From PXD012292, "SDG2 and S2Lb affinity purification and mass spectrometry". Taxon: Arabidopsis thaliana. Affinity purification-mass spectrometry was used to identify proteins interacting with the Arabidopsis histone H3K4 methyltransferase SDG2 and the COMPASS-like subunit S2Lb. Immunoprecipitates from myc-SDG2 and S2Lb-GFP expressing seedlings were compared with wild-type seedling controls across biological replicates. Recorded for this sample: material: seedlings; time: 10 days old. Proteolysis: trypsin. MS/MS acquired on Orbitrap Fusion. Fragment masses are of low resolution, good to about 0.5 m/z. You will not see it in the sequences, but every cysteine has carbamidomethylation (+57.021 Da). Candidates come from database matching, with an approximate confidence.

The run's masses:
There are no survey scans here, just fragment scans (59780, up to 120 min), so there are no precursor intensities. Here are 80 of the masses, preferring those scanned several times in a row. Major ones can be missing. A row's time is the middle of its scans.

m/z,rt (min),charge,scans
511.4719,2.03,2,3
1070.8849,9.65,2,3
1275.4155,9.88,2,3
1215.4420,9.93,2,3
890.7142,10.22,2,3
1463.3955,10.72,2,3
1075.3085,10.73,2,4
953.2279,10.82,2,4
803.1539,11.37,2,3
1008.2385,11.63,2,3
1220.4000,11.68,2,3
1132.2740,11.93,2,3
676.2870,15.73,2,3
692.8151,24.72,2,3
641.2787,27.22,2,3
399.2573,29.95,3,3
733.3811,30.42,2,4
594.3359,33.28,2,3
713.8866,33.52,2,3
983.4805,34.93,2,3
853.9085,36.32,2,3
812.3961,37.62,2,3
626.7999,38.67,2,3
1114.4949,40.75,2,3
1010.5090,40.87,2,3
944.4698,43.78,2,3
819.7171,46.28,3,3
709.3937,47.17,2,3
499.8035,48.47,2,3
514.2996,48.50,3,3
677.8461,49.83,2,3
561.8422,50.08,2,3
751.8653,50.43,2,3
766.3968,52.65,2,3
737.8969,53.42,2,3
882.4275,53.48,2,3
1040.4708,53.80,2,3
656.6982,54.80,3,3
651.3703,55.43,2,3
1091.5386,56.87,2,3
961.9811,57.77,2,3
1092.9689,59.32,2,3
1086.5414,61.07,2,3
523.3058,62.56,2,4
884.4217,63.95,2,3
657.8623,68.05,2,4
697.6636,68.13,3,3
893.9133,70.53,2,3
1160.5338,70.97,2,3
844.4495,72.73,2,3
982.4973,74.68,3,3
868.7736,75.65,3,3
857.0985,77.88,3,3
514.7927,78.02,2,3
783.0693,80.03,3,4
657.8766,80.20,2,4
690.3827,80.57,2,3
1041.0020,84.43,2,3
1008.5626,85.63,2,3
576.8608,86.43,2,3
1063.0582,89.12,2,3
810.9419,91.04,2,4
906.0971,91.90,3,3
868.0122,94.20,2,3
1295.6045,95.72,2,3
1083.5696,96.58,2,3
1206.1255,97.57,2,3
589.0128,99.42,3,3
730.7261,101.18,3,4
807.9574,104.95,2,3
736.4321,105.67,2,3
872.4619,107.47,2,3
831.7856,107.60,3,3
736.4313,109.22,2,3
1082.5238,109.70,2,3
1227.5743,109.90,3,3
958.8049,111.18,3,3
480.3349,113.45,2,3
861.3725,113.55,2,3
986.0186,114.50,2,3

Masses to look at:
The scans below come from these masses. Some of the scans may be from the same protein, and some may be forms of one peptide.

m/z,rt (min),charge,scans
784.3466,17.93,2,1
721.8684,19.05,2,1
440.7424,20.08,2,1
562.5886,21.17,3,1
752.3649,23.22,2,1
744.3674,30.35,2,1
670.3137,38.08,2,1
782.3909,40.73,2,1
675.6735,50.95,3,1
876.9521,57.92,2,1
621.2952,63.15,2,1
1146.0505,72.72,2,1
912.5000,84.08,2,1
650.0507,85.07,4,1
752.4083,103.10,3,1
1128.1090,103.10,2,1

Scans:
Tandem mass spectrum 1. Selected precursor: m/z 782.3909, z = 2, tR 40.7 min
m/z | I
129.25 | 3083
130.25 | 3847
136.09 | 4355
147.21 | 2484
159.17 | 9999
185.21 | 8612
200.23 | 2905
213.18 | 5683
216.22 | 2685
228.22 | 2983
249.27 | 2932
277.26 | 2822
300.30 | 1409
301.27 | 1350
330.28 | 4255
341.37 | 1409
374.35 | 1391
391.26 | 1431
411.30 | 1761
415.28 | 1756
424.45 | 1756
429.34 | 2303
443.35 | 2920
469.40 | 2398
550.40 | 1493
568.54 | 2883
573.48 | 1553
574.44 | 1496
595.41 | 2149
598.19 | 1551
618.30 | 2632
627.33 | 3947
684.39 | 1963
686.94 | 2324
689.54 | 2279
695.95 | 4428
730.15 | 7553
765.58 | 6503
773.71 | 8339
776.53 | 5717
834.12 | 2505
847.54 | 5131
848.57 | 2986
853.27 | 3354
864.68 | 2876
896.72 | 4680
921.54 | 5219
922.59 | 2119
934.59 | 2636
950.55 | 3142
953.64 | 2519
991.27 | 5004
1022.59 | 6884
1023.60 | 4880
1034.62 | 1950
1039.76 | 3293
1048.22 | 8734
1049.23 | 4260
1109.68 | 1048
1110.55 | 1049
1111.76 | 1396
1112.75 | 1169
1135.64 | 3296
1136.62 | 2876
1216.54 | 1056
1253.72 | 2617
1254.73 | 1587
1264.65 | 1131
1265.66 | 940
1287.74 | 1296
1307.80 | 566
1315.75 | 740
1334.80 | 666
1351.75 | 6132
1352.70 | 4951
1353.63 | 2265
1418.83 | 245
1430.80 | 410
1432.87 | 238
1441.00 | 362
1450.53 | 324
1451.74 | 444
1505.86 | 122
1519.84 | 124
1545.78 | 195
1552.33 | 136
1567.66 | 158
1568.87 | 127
Interpretation: IVSELTSESEDNLK
P(correct): 99%
Matched peaks: y(1)-H2O (129.25) | y(1) (147.21) | a(2) (185.21) | b(2) (213.18) | b(3) (300.30) | y(3) (374.35) | b(4)-H2O (411.30) | b(4) (429.34) | y(10)++ (568.54) | y(5) (618.30) | prec-H2O++ (773.71) | y(8) (921.54) | y(8) 13C (922.59) | y(9) (1022.59) | y(9) 13C (1023.60) | y(10) (1135.64) | y(10) 13C (1136.62) | y(11) (1264.65) | y(11) 13C (1265.66) | b(12)-NH3 (1287.74) | y(12)-NH3 (1334.80) | y(12) (1351.75) | y(12) 13C (1352.70) | y(13)-H2O (1432.87)

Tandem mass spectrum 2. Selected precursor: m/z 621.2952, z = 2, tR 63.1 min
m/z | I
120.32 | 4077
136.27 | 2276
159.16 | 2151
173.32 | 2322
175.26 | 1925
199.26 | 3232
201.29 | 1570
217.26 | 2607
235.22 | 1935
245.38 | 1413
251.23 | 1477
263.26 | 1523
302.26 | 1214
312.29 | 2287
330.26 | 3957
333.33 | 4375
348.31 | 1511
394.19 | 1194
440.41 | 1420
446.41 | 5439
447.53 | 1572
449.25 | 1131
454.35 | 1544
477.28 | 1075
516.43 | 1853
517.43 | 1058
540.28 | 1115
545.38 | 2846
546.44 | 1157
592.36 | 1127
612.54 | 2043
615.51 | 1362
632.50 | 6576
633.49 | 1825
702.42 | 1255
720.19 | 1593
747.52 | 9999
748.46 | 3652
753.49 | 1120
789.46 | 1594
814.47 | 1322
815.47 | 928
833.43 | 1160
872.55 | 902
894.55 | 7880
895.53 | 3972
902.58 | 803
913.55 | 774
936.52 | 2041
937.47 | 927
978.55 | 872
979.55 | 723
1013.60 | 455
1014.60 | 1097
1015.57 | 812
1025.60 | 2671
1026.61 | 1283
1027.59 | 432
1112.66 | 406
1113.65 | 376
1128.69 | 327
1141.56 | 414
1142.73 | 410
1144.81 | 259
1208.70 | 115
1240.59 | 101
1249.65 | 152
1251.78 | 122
Interpretation: ESMFDSVISAR
P(correct): 99%
Matched peaks: immonium F (120.32) | y(1) (175.26) | b(2)-H2O (199.26) | b(2) (217.26) | b(3)-H2O (330.26) | y(3) (333.33) | b(3) (348.31) | y(4) (446.41) | y(4) 13C (447.53) | b(4)-H2O (477.28) | y(5) (545.38) | y(5) 13C (546.44) | b(5)-H2O (592.36) | prec-H2O++ (612.54) | y(6) (632.50) | y(6) 13C (633.49) | y(7) (747.52) | y(7) 13C (748.46) | y(8) (894.55) | y(8) 13C (895.53) | b(9)-H2O (978.55) | y(9) (1025.60) | y(9) 13C (1026.61) | y(10) (1112.66)

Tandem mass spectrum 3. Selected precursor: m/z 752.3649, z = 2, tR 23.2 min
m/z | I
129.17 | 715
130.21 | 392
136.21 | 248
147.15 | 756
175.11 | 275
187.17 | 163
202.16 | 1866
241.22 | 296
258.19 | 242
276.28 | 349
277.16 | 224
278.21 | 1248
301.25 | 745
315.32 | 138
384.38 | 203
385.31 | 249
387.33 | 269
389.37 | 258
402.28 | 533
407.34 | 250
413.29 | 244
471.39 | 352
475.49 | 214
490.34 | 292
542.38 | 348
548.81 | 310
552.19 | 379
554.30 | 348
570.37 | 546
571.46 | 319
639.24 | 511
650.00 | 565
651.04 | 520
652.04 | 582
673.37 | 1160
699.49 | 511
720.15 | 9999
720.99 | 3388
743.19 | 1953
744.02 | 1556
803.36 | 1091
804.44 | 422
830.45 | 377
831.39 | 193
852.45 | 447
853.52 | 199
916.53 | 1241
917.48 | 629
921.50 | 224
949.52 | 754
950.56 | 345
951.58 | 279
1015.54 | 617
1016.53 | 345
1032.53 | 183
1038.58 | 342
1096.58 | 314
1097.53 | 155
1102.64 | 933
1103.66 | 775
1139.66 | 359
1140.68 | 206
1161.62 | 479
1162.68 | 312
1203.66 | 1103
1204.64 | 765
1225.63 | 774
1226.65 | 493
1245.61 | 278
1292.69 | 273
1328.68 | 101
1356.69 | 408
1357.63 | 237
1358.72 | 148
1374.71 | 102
Interpretation: SNVTSVINM(ox)EHTR
P(correct): 99%
Matched peaks: y(1) (175.11) | b(2) (202.16) | y(2)-H2O (258.19) | y(2) (276.28) | b(3) (301.25) | b(4)-H2O (384.38) | b(4)-NH3 (385.31) | b(4) (402.28) | y(3) (413.29) | b(5)-H2O (471.39) | y(4) (542.38) | b(6)-H2O (570.37) | y(11)++ (652.04) | a(7) (673.37) | prec-H2O++ (743.19) | y(6) (803.36) | y(6) 13C (804.44) | y(7) (916.53) | y(7) 13C (917.48) | y(8) (1015.54) | y(8) 13C (1016.53) | y(9) (1102.64) | y(9) 13C (1103.66) | y(10) (1203.66) | y(10) 13C (1204.64)

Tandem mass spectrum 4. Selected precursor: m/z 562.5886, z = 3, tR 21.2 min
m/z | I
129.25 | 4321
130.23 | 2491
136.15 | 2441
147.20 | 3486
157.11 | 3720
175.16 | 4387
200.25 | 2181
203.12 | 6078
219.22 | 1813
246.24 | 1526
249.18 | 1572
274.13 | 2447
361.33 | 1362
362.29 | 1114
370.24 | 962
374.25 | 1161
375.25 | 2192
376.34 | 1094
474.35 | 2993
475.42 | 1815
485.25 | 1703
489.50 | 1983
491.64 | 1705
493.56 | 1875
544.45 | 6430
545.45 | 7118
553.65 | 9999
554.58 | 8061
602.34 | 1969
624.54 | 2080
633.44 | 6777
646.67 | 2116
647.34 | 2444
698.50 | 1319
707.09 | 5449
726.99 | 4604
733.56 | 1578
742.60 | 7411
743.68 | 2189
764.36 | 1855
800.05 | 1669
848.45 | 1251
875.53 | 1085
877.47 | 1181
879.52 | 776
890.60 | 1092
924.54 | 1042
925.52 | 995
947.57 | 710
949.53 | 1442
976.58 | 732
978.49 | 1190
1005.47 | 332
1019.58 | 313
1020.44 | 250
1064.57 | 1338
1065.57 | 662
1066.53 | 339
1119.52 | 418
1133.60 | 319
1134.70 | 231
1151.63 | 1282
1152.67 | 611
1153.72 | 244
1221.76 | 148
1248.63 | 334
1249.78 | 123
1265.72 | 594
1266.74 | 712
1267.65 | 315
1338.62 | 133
Interpretation: SDAFNSDTTEEDKVK
P(correct): 99%
Matched peaks: y(1)-H2O (129.25) | y(1) (147.20) | a(2) (175.16) | b(2) (203.12) | y(2) (246.24) | b(3) (274.13) | y(3) (374.25) | y(4) (489.50) | y(11)-H2O++ (624.54) | y(11)++ (633.44) | y(12)++ (707.09) | y(13)-H2O++ (733.56) | y(13)++ (742.60) | y(14)++ (800.05) | y(7) (848.45) | y(8) (949.53) | y(9) (1064.57) | y(9) 13C (1065.57) | y(10)-H2O (1133.60) | y(10)-H2O 13C (1134.70) | y(10) (1151.63) | y(10) 13C (1152.67) | y(11)-NH3 (1248.63) | y(11)-NH3 13C (1249.78) | y(11) (1265.72)

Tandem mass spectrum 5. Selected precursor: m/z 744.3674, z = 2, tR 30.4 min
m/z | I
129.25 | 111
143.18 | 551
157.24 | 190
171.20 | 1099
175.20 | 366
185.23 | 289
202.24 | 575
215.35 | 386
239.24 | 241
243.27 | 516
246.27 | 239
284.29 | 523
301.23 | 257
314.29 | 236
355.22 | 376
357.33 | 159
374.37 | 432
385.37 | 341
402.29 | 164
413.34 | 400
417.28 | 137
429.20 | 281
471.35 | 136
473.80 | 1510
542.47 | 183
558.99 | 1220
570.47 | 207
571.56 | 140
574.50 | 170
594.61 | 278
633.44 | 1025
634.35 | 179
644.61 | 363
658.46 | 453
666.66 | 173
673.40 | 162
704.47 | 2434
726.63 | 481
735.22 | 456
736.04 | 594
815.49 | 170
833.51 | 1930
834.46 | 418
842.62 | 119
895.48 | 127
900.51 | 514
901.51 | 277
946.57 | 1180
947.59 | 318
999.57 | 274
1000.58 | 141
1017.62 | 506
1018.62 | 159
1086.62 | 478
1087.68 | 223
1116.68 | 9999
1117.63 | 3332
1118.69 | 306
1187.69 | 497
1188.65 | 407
Against scan 3, the neutral mass is about 16.00 Da lighter. Recurring here: that scan's b(2), b(3), b(4), y(1) and y(3). Shifted by that mass: scan 3's y(7) to 900.51, y(8) to 999.57, y(9) to 1086.62, y(10) to 1187.69.
Interpretation: SNVTSVINMEHTR
P(correct): 99%
Matched peaks: y(1)-H2O (157.24) | y(1) (175.20) | b(2)-NH3 (185.23) | b(2) (202.24) | b(3)-NH3 (284.29) | b(3) (301.23) | a(4) (374.37) | b(4) (402.29) | y(3) (413.34) | b(5)-H2O (471.35) | b(6)-H2O (570.47) | y(10)++ (594.61) | y(5) (673.40) | b(8) (815.49) | y(7) (900.51) | y(7) 13C (901.51) | b(9) (946.57) | b(9) 13C (947.59) | y(8) (999.57) | y(8) 13C (1000.58) | y(9) (1086.62) | y(9) 13C (1087.68) | y(10) (1187.69) | y(10) 13C (1188.65)

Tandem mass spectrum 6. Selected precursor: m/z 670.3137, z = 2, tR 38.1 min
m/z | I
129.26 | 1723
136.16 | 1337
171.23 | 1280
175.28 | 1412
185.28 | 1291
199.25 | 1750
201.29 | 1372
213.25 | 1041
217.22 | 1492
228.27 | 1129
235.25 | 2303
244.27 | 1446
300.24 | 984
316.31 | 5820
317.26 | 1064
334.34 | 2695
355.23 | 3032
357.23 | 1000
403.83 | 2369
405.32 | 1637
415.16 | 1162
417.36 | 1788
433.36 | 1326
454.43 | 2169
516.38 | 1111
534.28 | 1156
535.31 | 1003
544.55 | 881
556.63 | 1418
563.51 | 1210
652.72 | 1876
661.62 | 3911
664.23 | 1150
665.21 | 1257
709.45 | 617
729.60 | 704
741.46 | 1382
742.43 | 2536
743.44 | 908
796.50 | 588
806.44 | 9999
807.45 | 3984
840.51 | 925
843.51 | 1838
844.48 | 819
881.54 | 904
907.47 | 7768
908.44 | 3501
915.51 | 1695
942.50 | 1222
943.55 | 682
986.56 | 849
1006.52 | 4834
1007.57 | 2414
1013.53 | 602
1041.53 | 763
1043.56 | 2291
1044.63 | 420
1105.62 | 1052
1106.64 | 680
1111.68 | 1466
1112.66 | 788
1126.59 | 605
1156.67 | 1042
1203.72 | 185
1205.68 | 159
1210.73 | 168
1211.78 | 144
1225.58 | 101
Interpretation: FSVVTPEEM(ox)ER
P(correct): 99%
Matched peaks: y(1) (175.28) | b(2)-H2O (217.22) | b(2) (235.25) | b(3)-H2O (316.31) | b(3) (334.34) | y(5)++ (355.23) | y(6)++ (403.83) | a(4) (405.32) | b(4) (433.36) | y(7)++ (454.43) | b(5)-H2O (516.38) | b(5) (534.28) | prec-H2O++ (661.62) | y(5) (709.45) | b(7)-H2O (742.43) | b(7)-H2O 13C (743.44) | y(6) (806.44) | y(6) 13C (807.45) | y(7) (907.47) | y(7) 13C (908.44) | y(8) (1006.52) | y(8) 13C (1007.57) | y(9) (1105.62) | y(9) 13C (1106.64)

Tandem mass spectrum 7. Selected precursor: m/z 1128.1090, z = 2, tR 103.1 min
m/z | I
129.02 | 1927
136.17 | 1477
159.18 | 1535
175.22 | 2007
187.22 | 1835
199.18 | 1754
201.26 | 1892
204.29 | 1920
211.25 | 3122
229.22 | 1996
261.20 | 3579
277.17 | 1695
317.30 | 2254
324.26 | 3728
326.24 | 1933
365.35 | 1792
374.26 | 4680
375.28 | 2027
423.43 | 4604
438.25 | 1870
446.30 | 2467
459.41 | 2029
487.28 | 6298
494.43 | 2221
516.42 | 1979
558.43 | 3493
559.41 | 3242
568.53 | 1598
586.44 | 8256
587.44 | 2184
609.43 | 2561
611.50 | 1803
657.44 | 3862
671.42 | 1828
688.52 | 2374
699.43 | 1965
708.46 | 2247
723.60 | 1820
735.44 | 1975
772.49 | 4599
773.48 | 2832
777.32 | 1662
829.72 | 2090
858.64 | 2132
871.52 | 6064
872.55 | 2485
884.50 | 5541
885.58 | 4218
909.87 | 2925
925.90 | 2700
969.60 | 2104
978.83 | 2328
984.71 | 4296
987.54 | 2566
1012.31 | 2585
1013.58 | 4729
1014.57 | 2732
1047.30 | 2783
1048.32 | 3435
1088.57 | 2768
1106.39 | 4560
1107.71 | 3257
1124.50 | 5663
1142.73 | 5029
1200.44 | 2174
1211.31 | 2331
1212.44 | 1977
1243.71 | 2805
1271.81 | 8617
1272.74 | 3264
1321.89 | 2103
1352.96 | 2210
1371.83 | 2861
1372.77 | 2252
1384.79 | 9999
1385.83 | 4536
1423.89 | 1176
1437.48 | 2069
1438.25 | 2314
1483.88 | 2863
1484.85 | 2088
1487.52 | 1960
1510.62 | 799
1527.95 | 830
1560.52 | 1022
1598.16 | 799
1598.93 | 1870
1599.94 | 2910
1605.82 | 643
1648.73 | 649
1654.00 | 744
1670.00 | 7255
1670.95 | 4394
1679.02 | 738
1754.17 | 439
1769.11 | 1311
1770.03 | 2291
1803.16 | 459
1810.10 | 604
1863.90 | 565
Interpretation: YPLLVADVIEEEPVEIEGIK
P(correct): 99%
Matched peaks: b(2) (261.20) | y(3) (317.30) | b(3) (374.26) | y(4) (446.30) | a(4) (459.41) | b(4) (487.28) | a(5) (558.43) | y(5) (559.41) | b(5)-H2O (568.53) | b(5) (586.44) | b(5) 13C (587.44) | b(6) (657.44) | y(6)-NH3 (671.42) | y(6) (688.52) | b(7) (772.49) | b(7) 13C (773.48) | b(8) (871.52) | b(8) 13C (872.55) | y(8) (884.50) | b(9) (984.71) | y(9) (1013.58) | y(9) 13C (1014.57) | y(10) (1142.73) | y(11) (1271.81) | y(11) 13C (1272.74) | b(12) (1371.83) | b(12) 13C (1372.77) | y(12) (1384.79) | y(12) 13C (1385.83) | y(13) (1483.88) | y(13) 13C (1484.85) | y(14) (1598.93) | y(15) (1670.00) | y(15) 13C (1670.95) | b(15)-H2O (1679.02) | y(16) (1769.11) | b(16) (1810.10)

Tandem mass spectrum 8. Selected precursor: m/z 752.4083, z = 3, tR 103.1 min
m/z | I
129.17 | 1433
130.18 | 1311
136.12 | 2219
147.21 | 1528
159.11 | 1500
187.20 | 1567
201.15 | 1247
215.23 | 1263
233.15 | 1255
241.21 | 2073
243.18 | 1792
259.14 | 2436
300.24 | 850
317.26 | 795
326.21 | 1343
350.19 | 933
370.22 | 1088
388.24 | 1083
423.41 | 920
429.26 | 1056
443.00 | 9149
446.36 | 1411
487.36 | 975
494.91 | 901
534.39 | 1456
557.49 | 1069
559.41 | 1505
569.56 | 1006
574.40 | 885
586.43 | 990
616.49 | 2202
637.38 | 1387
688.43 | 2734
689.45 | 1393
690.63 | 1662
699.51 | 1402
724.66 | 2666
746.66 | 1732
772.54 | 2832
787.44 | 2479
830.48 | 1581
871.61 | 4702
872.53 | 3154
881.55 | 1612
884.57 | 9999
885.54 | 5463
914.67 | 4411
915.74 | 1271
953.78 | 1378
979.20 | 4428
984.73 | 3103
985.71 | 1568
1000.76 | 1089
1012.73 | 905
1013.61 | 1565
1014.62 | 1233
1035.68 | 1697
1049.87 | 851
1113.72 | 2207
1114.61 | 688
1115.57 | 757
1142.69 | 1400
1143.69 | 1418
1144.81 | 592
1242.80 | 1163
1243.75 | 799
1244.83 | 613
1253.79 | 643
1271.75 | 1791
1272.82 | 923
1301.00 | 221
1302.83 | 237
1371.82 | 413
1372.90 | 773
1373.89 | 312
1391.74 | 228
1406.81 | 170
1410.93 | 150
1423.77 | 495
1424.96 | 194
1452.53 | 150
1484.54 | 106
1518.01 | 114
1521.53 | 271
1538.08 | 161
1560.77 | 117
Same neutral mass as scan 7, at another charge and at about the same time. Recurring here: scan 7's y(3), y(4), y(5), y(6), y(8), y(9), y(10) and y(11).
Interpretation: YPLLVADVIEEEPVEIEGIK
P(correct): 99%
Matched peaks: y(1)-H2O (129.17) | immonium Y (136.12) | y(1) (147.21) | a(2) (233.15) | b(2)-H2O or y(2)-NH3 (243.18) | y(3)-NH3 (300.24) | y(3) (317.26) | y(8)++ (443.00) | y(4) (446.36) | b(4) (487.36) | b(10)++ (557.49) | y(5) (559.41) | b(5) (586.43) | y(6) (688.43) | y(6) 13C (689.45) | prec-H2O+++ (746.66) | b(7) (772.54) | y(7) (787.44) | b(8) (871.61) | b(8) 13C (872.53) | y(8) (884.57) | y(8) 13C (885.54) | b(9) (984.73) | b(9) 13C (985.71) | y(9) (1013.61) | y(9) 13C (1014.62) | b(10) (1113.72) | b(10) 13C (1114.61) | y(10) (1142.69) | b(11) (1242.80) | b(11) 13C (1243.75) | y(11)-H2O (1253.79) | y(11) (1271.75) | y(11) 13C (1272.82) | b(12) (1371.82)

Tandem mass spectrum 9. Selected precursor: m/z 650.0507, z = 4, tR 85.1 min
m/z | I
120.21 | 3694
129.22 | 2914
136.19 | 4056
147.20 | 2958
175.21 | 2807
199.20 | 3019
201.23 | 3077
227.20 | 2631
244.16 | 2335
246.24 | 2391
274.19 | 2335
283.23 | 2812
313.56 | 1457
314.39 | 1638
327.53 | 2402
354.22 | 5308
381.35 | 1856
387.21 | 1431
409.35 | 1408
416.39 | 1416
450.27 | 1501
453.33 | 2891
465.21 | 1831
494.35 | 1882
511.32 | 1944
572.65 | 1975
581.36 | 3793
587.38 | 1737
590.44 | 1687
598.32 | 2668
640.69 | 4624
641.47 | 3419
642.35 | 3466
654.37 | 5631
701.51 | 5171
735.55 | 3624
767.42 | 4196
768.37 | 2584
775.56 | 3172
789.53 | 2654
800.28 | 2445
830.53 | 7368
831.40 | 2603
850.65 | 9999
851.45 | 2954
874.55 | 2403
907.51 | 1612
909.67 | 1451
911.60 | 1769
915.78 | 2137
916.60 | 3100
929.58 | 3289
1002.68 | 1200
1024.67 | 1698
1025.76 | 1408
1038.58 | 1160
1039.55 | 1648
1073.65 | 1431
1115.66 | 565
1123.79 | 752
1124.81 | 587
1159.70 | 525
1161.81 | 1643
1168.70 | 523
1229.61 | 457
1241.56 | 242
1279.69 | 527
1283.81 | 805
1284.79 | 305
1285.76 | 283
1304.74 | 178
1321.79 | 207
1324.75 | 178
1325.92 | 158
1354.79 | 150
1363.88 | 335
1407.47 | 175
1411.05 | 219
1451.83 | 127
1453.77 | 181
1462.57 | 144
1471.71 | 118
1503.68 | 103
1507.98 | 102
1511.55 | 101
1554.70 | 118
Interpretation: DAHGICIMTEWDEFKNLDFQK
P(correct): 99%
Matched peaks: immonium F (120.21) | y(1)-H2O (129.22) | y(1) (147.20) | b(4) (381.35) | b(5) (494.35) | y(10)++ (642.35) | b(6) (654.37) | y(11)++ (735.55) | b(7) (767.42) | b(7) 13C (768.37) | y(12)++ (800.28) | y(13)++ (850.65) | y(7)-H2O (874.55) | y(8) (1039.55) | y(9) (1168.70) | y(20)++ (1241.56) | y(10) (1283.81) | y(10) 13C (1284.79)

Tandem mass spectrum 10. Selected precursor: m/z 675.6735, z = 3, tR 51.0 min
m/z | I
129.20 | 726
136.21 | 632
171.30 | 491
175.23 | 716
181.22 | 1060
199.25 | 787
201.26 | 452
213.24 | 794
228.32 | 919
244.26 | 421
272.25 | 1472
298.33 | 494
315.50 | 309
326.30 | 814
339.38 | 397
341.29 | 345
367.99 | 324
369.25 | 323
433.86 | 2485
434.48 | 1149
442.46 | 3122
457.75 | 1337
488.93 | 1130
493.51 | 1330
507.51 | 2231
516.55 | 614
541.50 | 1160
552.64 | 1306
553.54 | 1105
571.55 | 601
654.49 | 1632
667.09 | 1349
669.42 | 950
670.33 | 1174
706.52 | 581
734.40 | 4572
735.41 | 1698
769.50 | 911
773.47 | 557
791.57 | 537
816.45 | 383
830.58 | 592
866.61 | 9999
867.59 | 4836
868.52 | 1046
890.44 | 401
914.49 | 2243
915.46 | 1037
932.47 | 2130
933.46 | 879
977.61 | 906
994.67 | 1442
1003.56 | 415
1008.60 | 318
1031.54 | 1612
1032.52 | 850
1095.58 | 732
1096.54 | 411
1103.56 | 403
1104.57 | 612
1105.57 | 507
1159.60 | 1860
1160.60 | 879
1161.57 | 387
Interpretation: RM(ox)DDEAPTVQPDLVPVAR
P(correct): 99%
Matched peaks: a(1) (129.20) | y(1) (175.23) | y(2)-H2O (228.32) | y(8)++ (433.86) | y(4) (442.46) | y(9)-H2O++ (488.93) | b(9)-H2O++ (507.51) | b(9)++ (516.55) | y(5) (541.50) | y(6) (654.49) | b(6) (734.40) | b(6) 13C (735.41) | y(7) (769.50) | y(8) (866.61) | y(8) 13C (867.59) | b(16)++ (890.44) | b(8)-H2O (914.49) | b(8) (932.47) | b(8) 13C (933.46) | y(9)-NH3 (977.61) | y(9) (994.67) | b(9) (1031.54) | b(9) 13C (1032.52) | b(10) (1159.60) | b(10) 13C (1160.60)

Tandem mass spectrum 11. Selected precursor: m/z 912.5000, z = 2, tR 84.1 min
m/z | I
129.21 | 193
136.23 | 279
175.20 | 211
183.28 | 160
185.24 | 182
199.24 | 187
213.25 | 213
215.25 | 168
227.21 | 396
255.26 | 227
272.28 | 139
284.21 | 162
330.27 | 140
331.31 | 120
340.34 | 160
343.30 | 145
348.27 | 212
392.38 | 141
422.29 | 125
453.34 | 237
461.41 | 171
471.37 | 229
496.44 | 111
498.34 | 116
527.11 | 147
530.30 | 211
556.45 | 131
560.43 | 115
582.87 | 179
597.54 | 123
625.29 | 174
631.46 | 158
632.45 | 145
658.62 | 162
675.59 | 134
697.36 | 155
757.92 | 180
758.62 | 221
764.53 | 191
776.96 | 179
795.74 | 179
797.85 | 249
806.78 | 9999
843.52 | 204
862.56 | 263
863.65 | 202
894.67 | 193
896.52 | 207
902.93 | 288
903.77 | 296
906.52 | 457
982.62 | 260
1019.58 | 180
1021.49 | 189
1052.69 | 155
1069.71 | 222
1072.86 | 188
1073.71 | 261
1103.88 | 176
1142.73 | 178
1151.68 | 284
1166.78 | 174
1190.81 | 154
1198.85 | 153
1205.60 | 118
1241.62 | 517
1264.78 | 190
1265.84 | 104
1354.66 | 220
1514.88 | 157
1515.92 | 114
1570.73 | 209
Interpretation: LVPPGGLAEFPDAVLNSK
P(correct): 90%
Matched peaks: b(2) (213.25) | y(3) (348.27) | y(16)++ (806.78) | y(8) (843.52) | prec-H2O++ (903.77)

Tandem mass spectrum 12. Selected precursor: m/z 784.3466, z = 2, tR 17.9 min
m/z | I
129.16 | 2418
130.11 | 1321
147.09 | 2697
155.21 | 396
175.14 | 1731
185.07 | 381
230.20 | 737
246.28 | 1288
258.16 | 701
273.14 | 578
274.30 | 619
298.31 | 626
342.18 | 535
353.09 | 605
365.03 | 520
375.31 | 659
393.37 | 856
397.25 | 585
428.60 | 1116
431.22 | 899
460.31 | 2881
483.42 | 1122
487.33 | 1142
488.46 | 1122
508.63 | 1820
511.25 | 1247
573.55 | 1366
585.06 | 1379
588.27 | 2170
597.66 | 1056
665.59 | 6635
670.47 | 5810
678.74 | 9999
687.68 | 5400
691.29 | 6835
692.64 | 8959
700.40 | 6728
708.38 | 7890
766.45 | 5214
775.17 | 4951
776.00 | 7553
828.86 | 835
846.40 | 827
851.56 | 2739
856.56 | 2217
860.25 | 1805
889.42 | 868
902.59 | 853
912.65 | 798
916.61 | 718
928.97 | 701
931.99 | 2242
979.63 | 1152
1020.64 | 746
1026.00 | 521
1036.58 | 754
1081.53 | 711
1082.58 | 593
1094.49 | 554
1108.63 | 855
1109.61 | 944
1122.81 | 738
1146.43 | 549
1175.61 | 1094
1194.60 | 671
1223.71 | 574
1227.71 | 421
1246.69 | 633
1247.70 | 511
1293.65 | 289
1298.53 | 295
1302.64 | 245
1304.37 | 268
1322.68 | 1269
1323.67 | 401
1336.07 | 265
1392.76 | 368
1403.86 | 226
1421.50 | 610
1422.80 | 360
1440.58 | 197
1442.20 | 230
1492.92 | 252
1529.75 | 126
Interpretation: AGESDEKGDGNDFVK
P(correct): 99%
Matched peaks: b(2) (129.16) | y(1) (147.09) | a(3) (230.20) | y(2) (246.28) | b(3) (258.16) | y(3)-H2O (375.31) | y(3) (393.37) | b(5) (460.31) | y(4) (508.63) | b(12)++ (588.27) | b(7)-NH3 (700.40) | prec-H2O++ (775.17) | y(8) (851.56) | b(9) (889.42) | y(9) (979.63) | y(10) (1108.63) | b(12) (1175.61) | y(11) (1223.71) | y(12)-NH3 (1293.65) | b(13) (1322.68) | b(13) 13C (1323.67) | b(14)-H2O (1403.86) | y(13)-NH3 (1422.80)

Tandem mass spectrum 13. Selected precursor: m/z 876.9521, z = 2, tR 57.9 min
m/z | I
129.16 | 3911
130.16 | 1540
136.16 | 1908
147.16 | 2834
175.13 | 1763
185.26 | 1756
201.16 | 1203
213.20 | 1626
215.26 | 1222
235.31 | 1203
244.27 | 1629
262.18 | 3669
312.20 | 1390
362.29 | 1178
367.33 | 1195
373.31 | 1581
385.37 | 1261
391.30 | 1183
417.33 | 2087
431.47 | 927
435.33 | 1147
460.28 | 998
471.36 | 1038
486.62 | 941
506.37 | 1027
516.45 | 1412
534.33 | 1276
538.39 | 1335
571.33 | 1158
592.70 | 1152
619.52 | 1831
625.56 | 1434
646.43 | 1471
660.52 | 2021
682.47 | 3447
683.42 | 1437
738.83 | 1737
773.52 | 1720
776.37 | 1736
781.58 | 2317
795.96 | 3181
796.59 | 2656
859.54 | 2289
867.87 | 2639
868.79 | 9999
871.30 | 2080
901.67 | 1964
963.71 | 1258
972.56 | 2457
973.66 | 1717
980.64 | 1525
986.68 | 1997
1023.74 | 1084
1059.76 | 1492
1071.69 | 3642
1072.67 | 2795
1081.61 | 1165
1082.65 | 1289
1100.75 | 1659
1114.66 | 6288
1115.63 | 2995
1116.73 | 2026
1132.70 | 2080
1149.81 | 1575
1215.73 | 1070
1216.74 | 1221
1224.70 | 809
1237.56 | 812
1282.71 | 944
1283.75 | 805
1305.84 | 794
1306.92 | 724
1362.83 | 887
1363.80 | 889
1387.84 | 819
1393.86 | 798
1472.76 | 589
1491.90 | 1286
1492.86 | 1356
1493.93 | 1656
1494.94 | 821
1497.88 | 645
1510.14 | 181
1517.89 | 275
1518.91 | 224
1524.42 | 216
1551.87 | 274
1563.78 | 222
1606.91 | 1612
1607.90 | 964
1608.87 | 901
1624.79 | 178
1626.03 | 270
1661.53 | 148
Interpretation: RVEQFIQAVGSFEDK
P(correct): 99%
Matched peaks: a(1) (129.16) | y(1) (147.16) | y(2)-H2O (244.27) | y(2) (262.18) | b(3)-H2O (367.33) | y(3)-H2O (373.31) | b(3) (385.37) | y(3) (391.30) | y(4) (538.39) | y(5) (625.56) | b(5) (660.52) | y(6) (682.47) | y(6) 13C (683.42) | b(6) (773.52) | y(7) (781.58) | prec-H2O++ (867.87) | b(7) (901.67) | b(8) (972.56) | b(8) 13C (973.66) | y(9) (980.64) | b(9) (1071.69) | b(9) 13C (1072.67) | b(11) (1215.73) | b(12) (1362.83) | b(12) 13C (1363.80) | b(13) (1491.90) | b(13) 13C (1492.86) | y(13) (1497.88) | b(14) (1606.91) | b(14) 13C (1607.90)

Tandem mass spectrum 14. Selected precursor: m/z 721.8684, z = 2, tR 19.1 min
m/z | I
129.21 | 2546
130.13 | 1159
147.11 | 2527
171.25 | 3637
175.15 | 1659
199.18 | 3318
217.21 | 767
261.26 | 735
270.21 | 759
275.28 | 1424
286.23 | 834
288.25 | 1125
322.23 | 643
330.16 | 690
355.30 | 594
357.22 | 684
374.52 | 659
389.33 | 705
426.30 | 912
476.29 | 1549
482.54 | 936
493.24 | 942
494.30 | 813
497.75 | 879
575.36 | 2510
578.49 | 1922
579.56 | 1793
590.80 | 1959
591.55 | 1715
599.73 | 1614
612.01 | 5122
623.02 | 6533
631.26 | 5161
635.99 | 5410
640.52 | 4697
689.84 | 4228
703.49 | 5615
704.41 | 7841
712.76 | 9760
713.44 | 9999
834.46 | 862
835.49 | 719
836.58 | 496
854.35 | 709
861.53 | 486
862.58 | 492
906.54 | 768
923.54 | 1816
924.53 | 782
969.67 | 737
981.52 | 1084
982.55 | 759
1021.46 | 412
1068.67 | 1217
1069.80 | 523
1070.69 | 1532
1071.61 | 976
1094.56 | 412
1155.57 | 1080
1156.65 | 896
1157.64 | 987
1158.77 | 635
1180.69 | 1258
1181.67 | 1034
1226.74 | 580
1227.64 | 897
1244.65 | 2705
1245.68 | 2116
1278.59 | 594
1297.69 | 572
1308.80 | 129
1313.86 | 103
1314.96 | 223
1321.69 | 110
Interpretation: VVSSM(ox)FNSVSNKK
P(correct): 99%
Matched peaks: y(1)-H2O (129.21) | y(1) (147.11) | a(2) (171.25) | b(2) (199.18) | y(2) (275.28) | b(3) (286.23) | b(4)-H2O (355.30) | y(3) (389.33) | y(4) (476.29) | y(5) (575.36) | y(11)++ (623.02) | prec-H2O++ (712.76) | y(8)-NH3 (906.54) | y(8) (923.54) | y(8) 13C (924.53) | y(9) (1070.69) | y(9) 13C (1071.61) | y(10) (1157.64) | y(10) 13C (1158.77) | y(11)-H2O (1226.74) | y(11)-NH3 (1227.64) | y(11) (1244.65) | y(11) 13C (1245.68) | b(12)-H2O (1278.59)

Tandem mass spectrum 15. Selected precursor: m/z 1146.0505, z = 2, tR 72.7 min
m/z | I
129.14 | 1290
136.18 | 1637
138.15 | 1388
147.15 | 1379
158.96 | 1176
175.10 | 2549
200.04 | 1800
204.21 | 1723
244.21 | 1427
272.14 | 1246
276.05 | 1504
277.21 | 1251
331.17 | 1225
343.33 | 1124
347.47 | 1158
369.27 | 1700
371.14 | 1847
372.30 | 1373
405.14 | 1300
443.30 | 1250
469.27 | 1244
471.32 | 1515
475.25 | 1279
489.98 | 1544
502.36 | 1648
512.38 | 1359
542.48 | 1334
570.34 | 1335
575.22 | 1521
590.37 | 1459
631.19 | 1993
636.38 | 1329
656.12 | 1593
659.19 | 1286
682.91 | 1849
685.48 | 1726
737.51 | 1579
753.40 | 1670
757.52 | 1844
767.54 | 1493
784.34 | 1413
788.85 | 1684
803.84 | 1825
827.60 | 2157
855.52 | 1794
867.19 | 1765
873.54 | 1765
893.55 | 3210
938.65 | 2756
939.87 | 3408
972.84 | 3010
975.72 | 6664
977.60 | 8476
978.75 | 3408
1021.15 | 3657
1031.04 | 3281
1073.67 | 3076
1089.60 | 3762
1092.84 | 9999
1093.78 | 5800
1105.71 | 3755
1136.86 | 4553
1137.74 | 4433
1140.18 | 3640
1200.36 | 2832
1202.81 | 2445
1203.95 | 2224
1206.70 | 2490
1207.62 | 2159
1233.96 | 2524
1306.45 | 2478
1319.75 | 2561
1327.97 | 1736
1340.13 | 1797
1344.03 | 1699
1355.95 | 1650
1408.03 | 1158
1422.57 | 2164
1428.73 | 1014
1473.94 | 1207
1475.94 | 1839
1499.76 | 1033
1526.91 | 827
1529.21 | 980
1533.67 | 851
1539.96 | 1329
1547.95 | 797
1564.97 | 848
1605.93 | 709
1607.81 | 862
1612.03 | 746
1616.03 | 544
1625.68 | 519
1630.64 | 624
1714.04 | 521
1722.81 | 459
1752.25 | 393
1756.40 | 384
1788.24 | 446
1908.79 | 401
Interpretation: SYYGVDMGVLTKPFAEEQEK
P(correct): 99%
Matched peaks: y(1)-H2O (129.14) | immonium Y (136.18) | y(1) (147.15) | a(4) (443.30) | b(4) (471.32) | a(5) (542.48) | b(5) (570.34) | b(6) (685.48) | b(8)-H2O (855.52) | b(8) (873.54) | y(17)++ (939.87) | y(8) (977.60) | y(8) 13C (978.75) | y(18)++ (1021.15) | y(9) (1105.71) | prec-H2O++ (1136.86) | y(10) (1206.70) | y(10) 13C (1207.62) | y(11) (1319.75) | y(13) (1475.94) | b(15)-H2O (1612.03)

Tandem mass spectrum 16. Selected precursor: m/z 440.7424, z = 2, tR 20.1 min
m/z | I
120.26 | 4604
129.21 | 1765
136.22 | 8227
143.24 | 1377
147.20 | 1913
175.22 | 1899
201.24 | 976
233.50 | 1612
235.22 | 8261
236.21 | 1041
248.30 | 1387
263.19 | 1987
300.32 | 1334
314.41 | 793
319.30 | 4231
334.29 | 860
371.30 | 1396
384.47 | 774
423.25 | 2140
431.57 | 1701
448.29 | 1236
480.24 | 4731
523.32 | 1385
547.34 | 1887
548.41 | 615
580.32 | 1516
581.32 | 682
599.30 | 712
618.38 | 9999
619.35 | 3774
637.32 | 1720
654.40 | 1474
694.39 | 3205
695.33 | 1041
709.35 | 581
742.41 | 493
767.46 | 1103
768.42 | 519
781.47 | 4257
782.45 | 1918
Interpretation: VYAVEATK
P(correct): 99%
Matched peaks: y(1)-H2O (129.21) | immonium Y (136.22) | y(1) (147.20) | a(2) (235.22) | y(2) (248.30) | b(2) (263.19) | y(3) (319.30) | b(3) (334.29) | y(4) (448.29) | y(5) (547.34) | y(5) 13C (548.41) | y(6) (618.38) | y(6) 13C (619.35) | y(7) (781.47) | y(7) 13C (782.45)

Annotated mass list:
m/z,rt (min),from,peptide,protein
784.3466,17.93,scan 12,AGESDEKGDGNDFVK,XRN3
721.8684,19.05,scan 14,VVSSM(ox)FNSVSNKK,UGD2
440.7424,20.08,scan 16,VYAVEATK,PRMT10
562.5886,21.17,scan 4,SDAFNSDTTEEDKVK,XRN3
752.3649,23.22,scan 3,SNVTSVINM(ox)EHTR,PRMT10
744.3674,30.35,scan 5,SNVTSVINMEHTR,PRMT10
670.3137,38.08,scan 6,FSVVTPEEM(ox)ER,XRN3
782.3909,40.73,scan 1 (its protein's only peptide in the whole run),IVSELTSESEDNLK,UBP10 (rests on one peptide)
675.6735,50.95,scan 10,RM(ox)DDEAPTVQPDLVPVAR,XRN3
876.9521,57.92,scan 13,RVEQFIQAVGSFEDK,XRN3
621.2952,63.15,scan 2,ESMFDSVISAR,PRMT10
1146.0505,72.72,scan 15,SYYGVDMGVLTKPFAEEQEK,PRMT10
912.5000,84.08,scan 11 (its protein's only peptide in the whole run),LVPPGGLAEFPDAVLNSK,ARID4 (rests on one peptide)
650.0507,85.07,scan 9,DAHGICIMTEWDEFKNLDFQK,UGD2
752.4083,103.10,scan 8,YPLLVADVIEEEPVEIEGIK,XRN3
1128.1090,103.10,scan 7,YPLLVADVIEEEPVEIEGIK,XRN3

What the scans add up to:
- Scans 2, 3, 5, 15 and 16: 4 peptides of Protein arginine N-methyltransferase PRMT10 (PRMT10, Q9MAT5). These scans cover residues 96-103, 152-162, 212-231 and 272-284 of its 383 residues.
- Scans 4, 6, 7, 8, 10, 12 and 13: 6 peptides of 5'-3' exoribonuclease 3 (XRN3, Q9FQ03). These scans cover residues 14-33, 285-299, 389-403, 430-447, 518-532 and 547-557 of its 1020 residues.
- Scans 9 and 14: 2 peptides of UDP-glucose 6-dehydrogenase 2 (UGD2, Q9LIA8). These scans cover residues 314-326 and 412-432 of its 480 residues.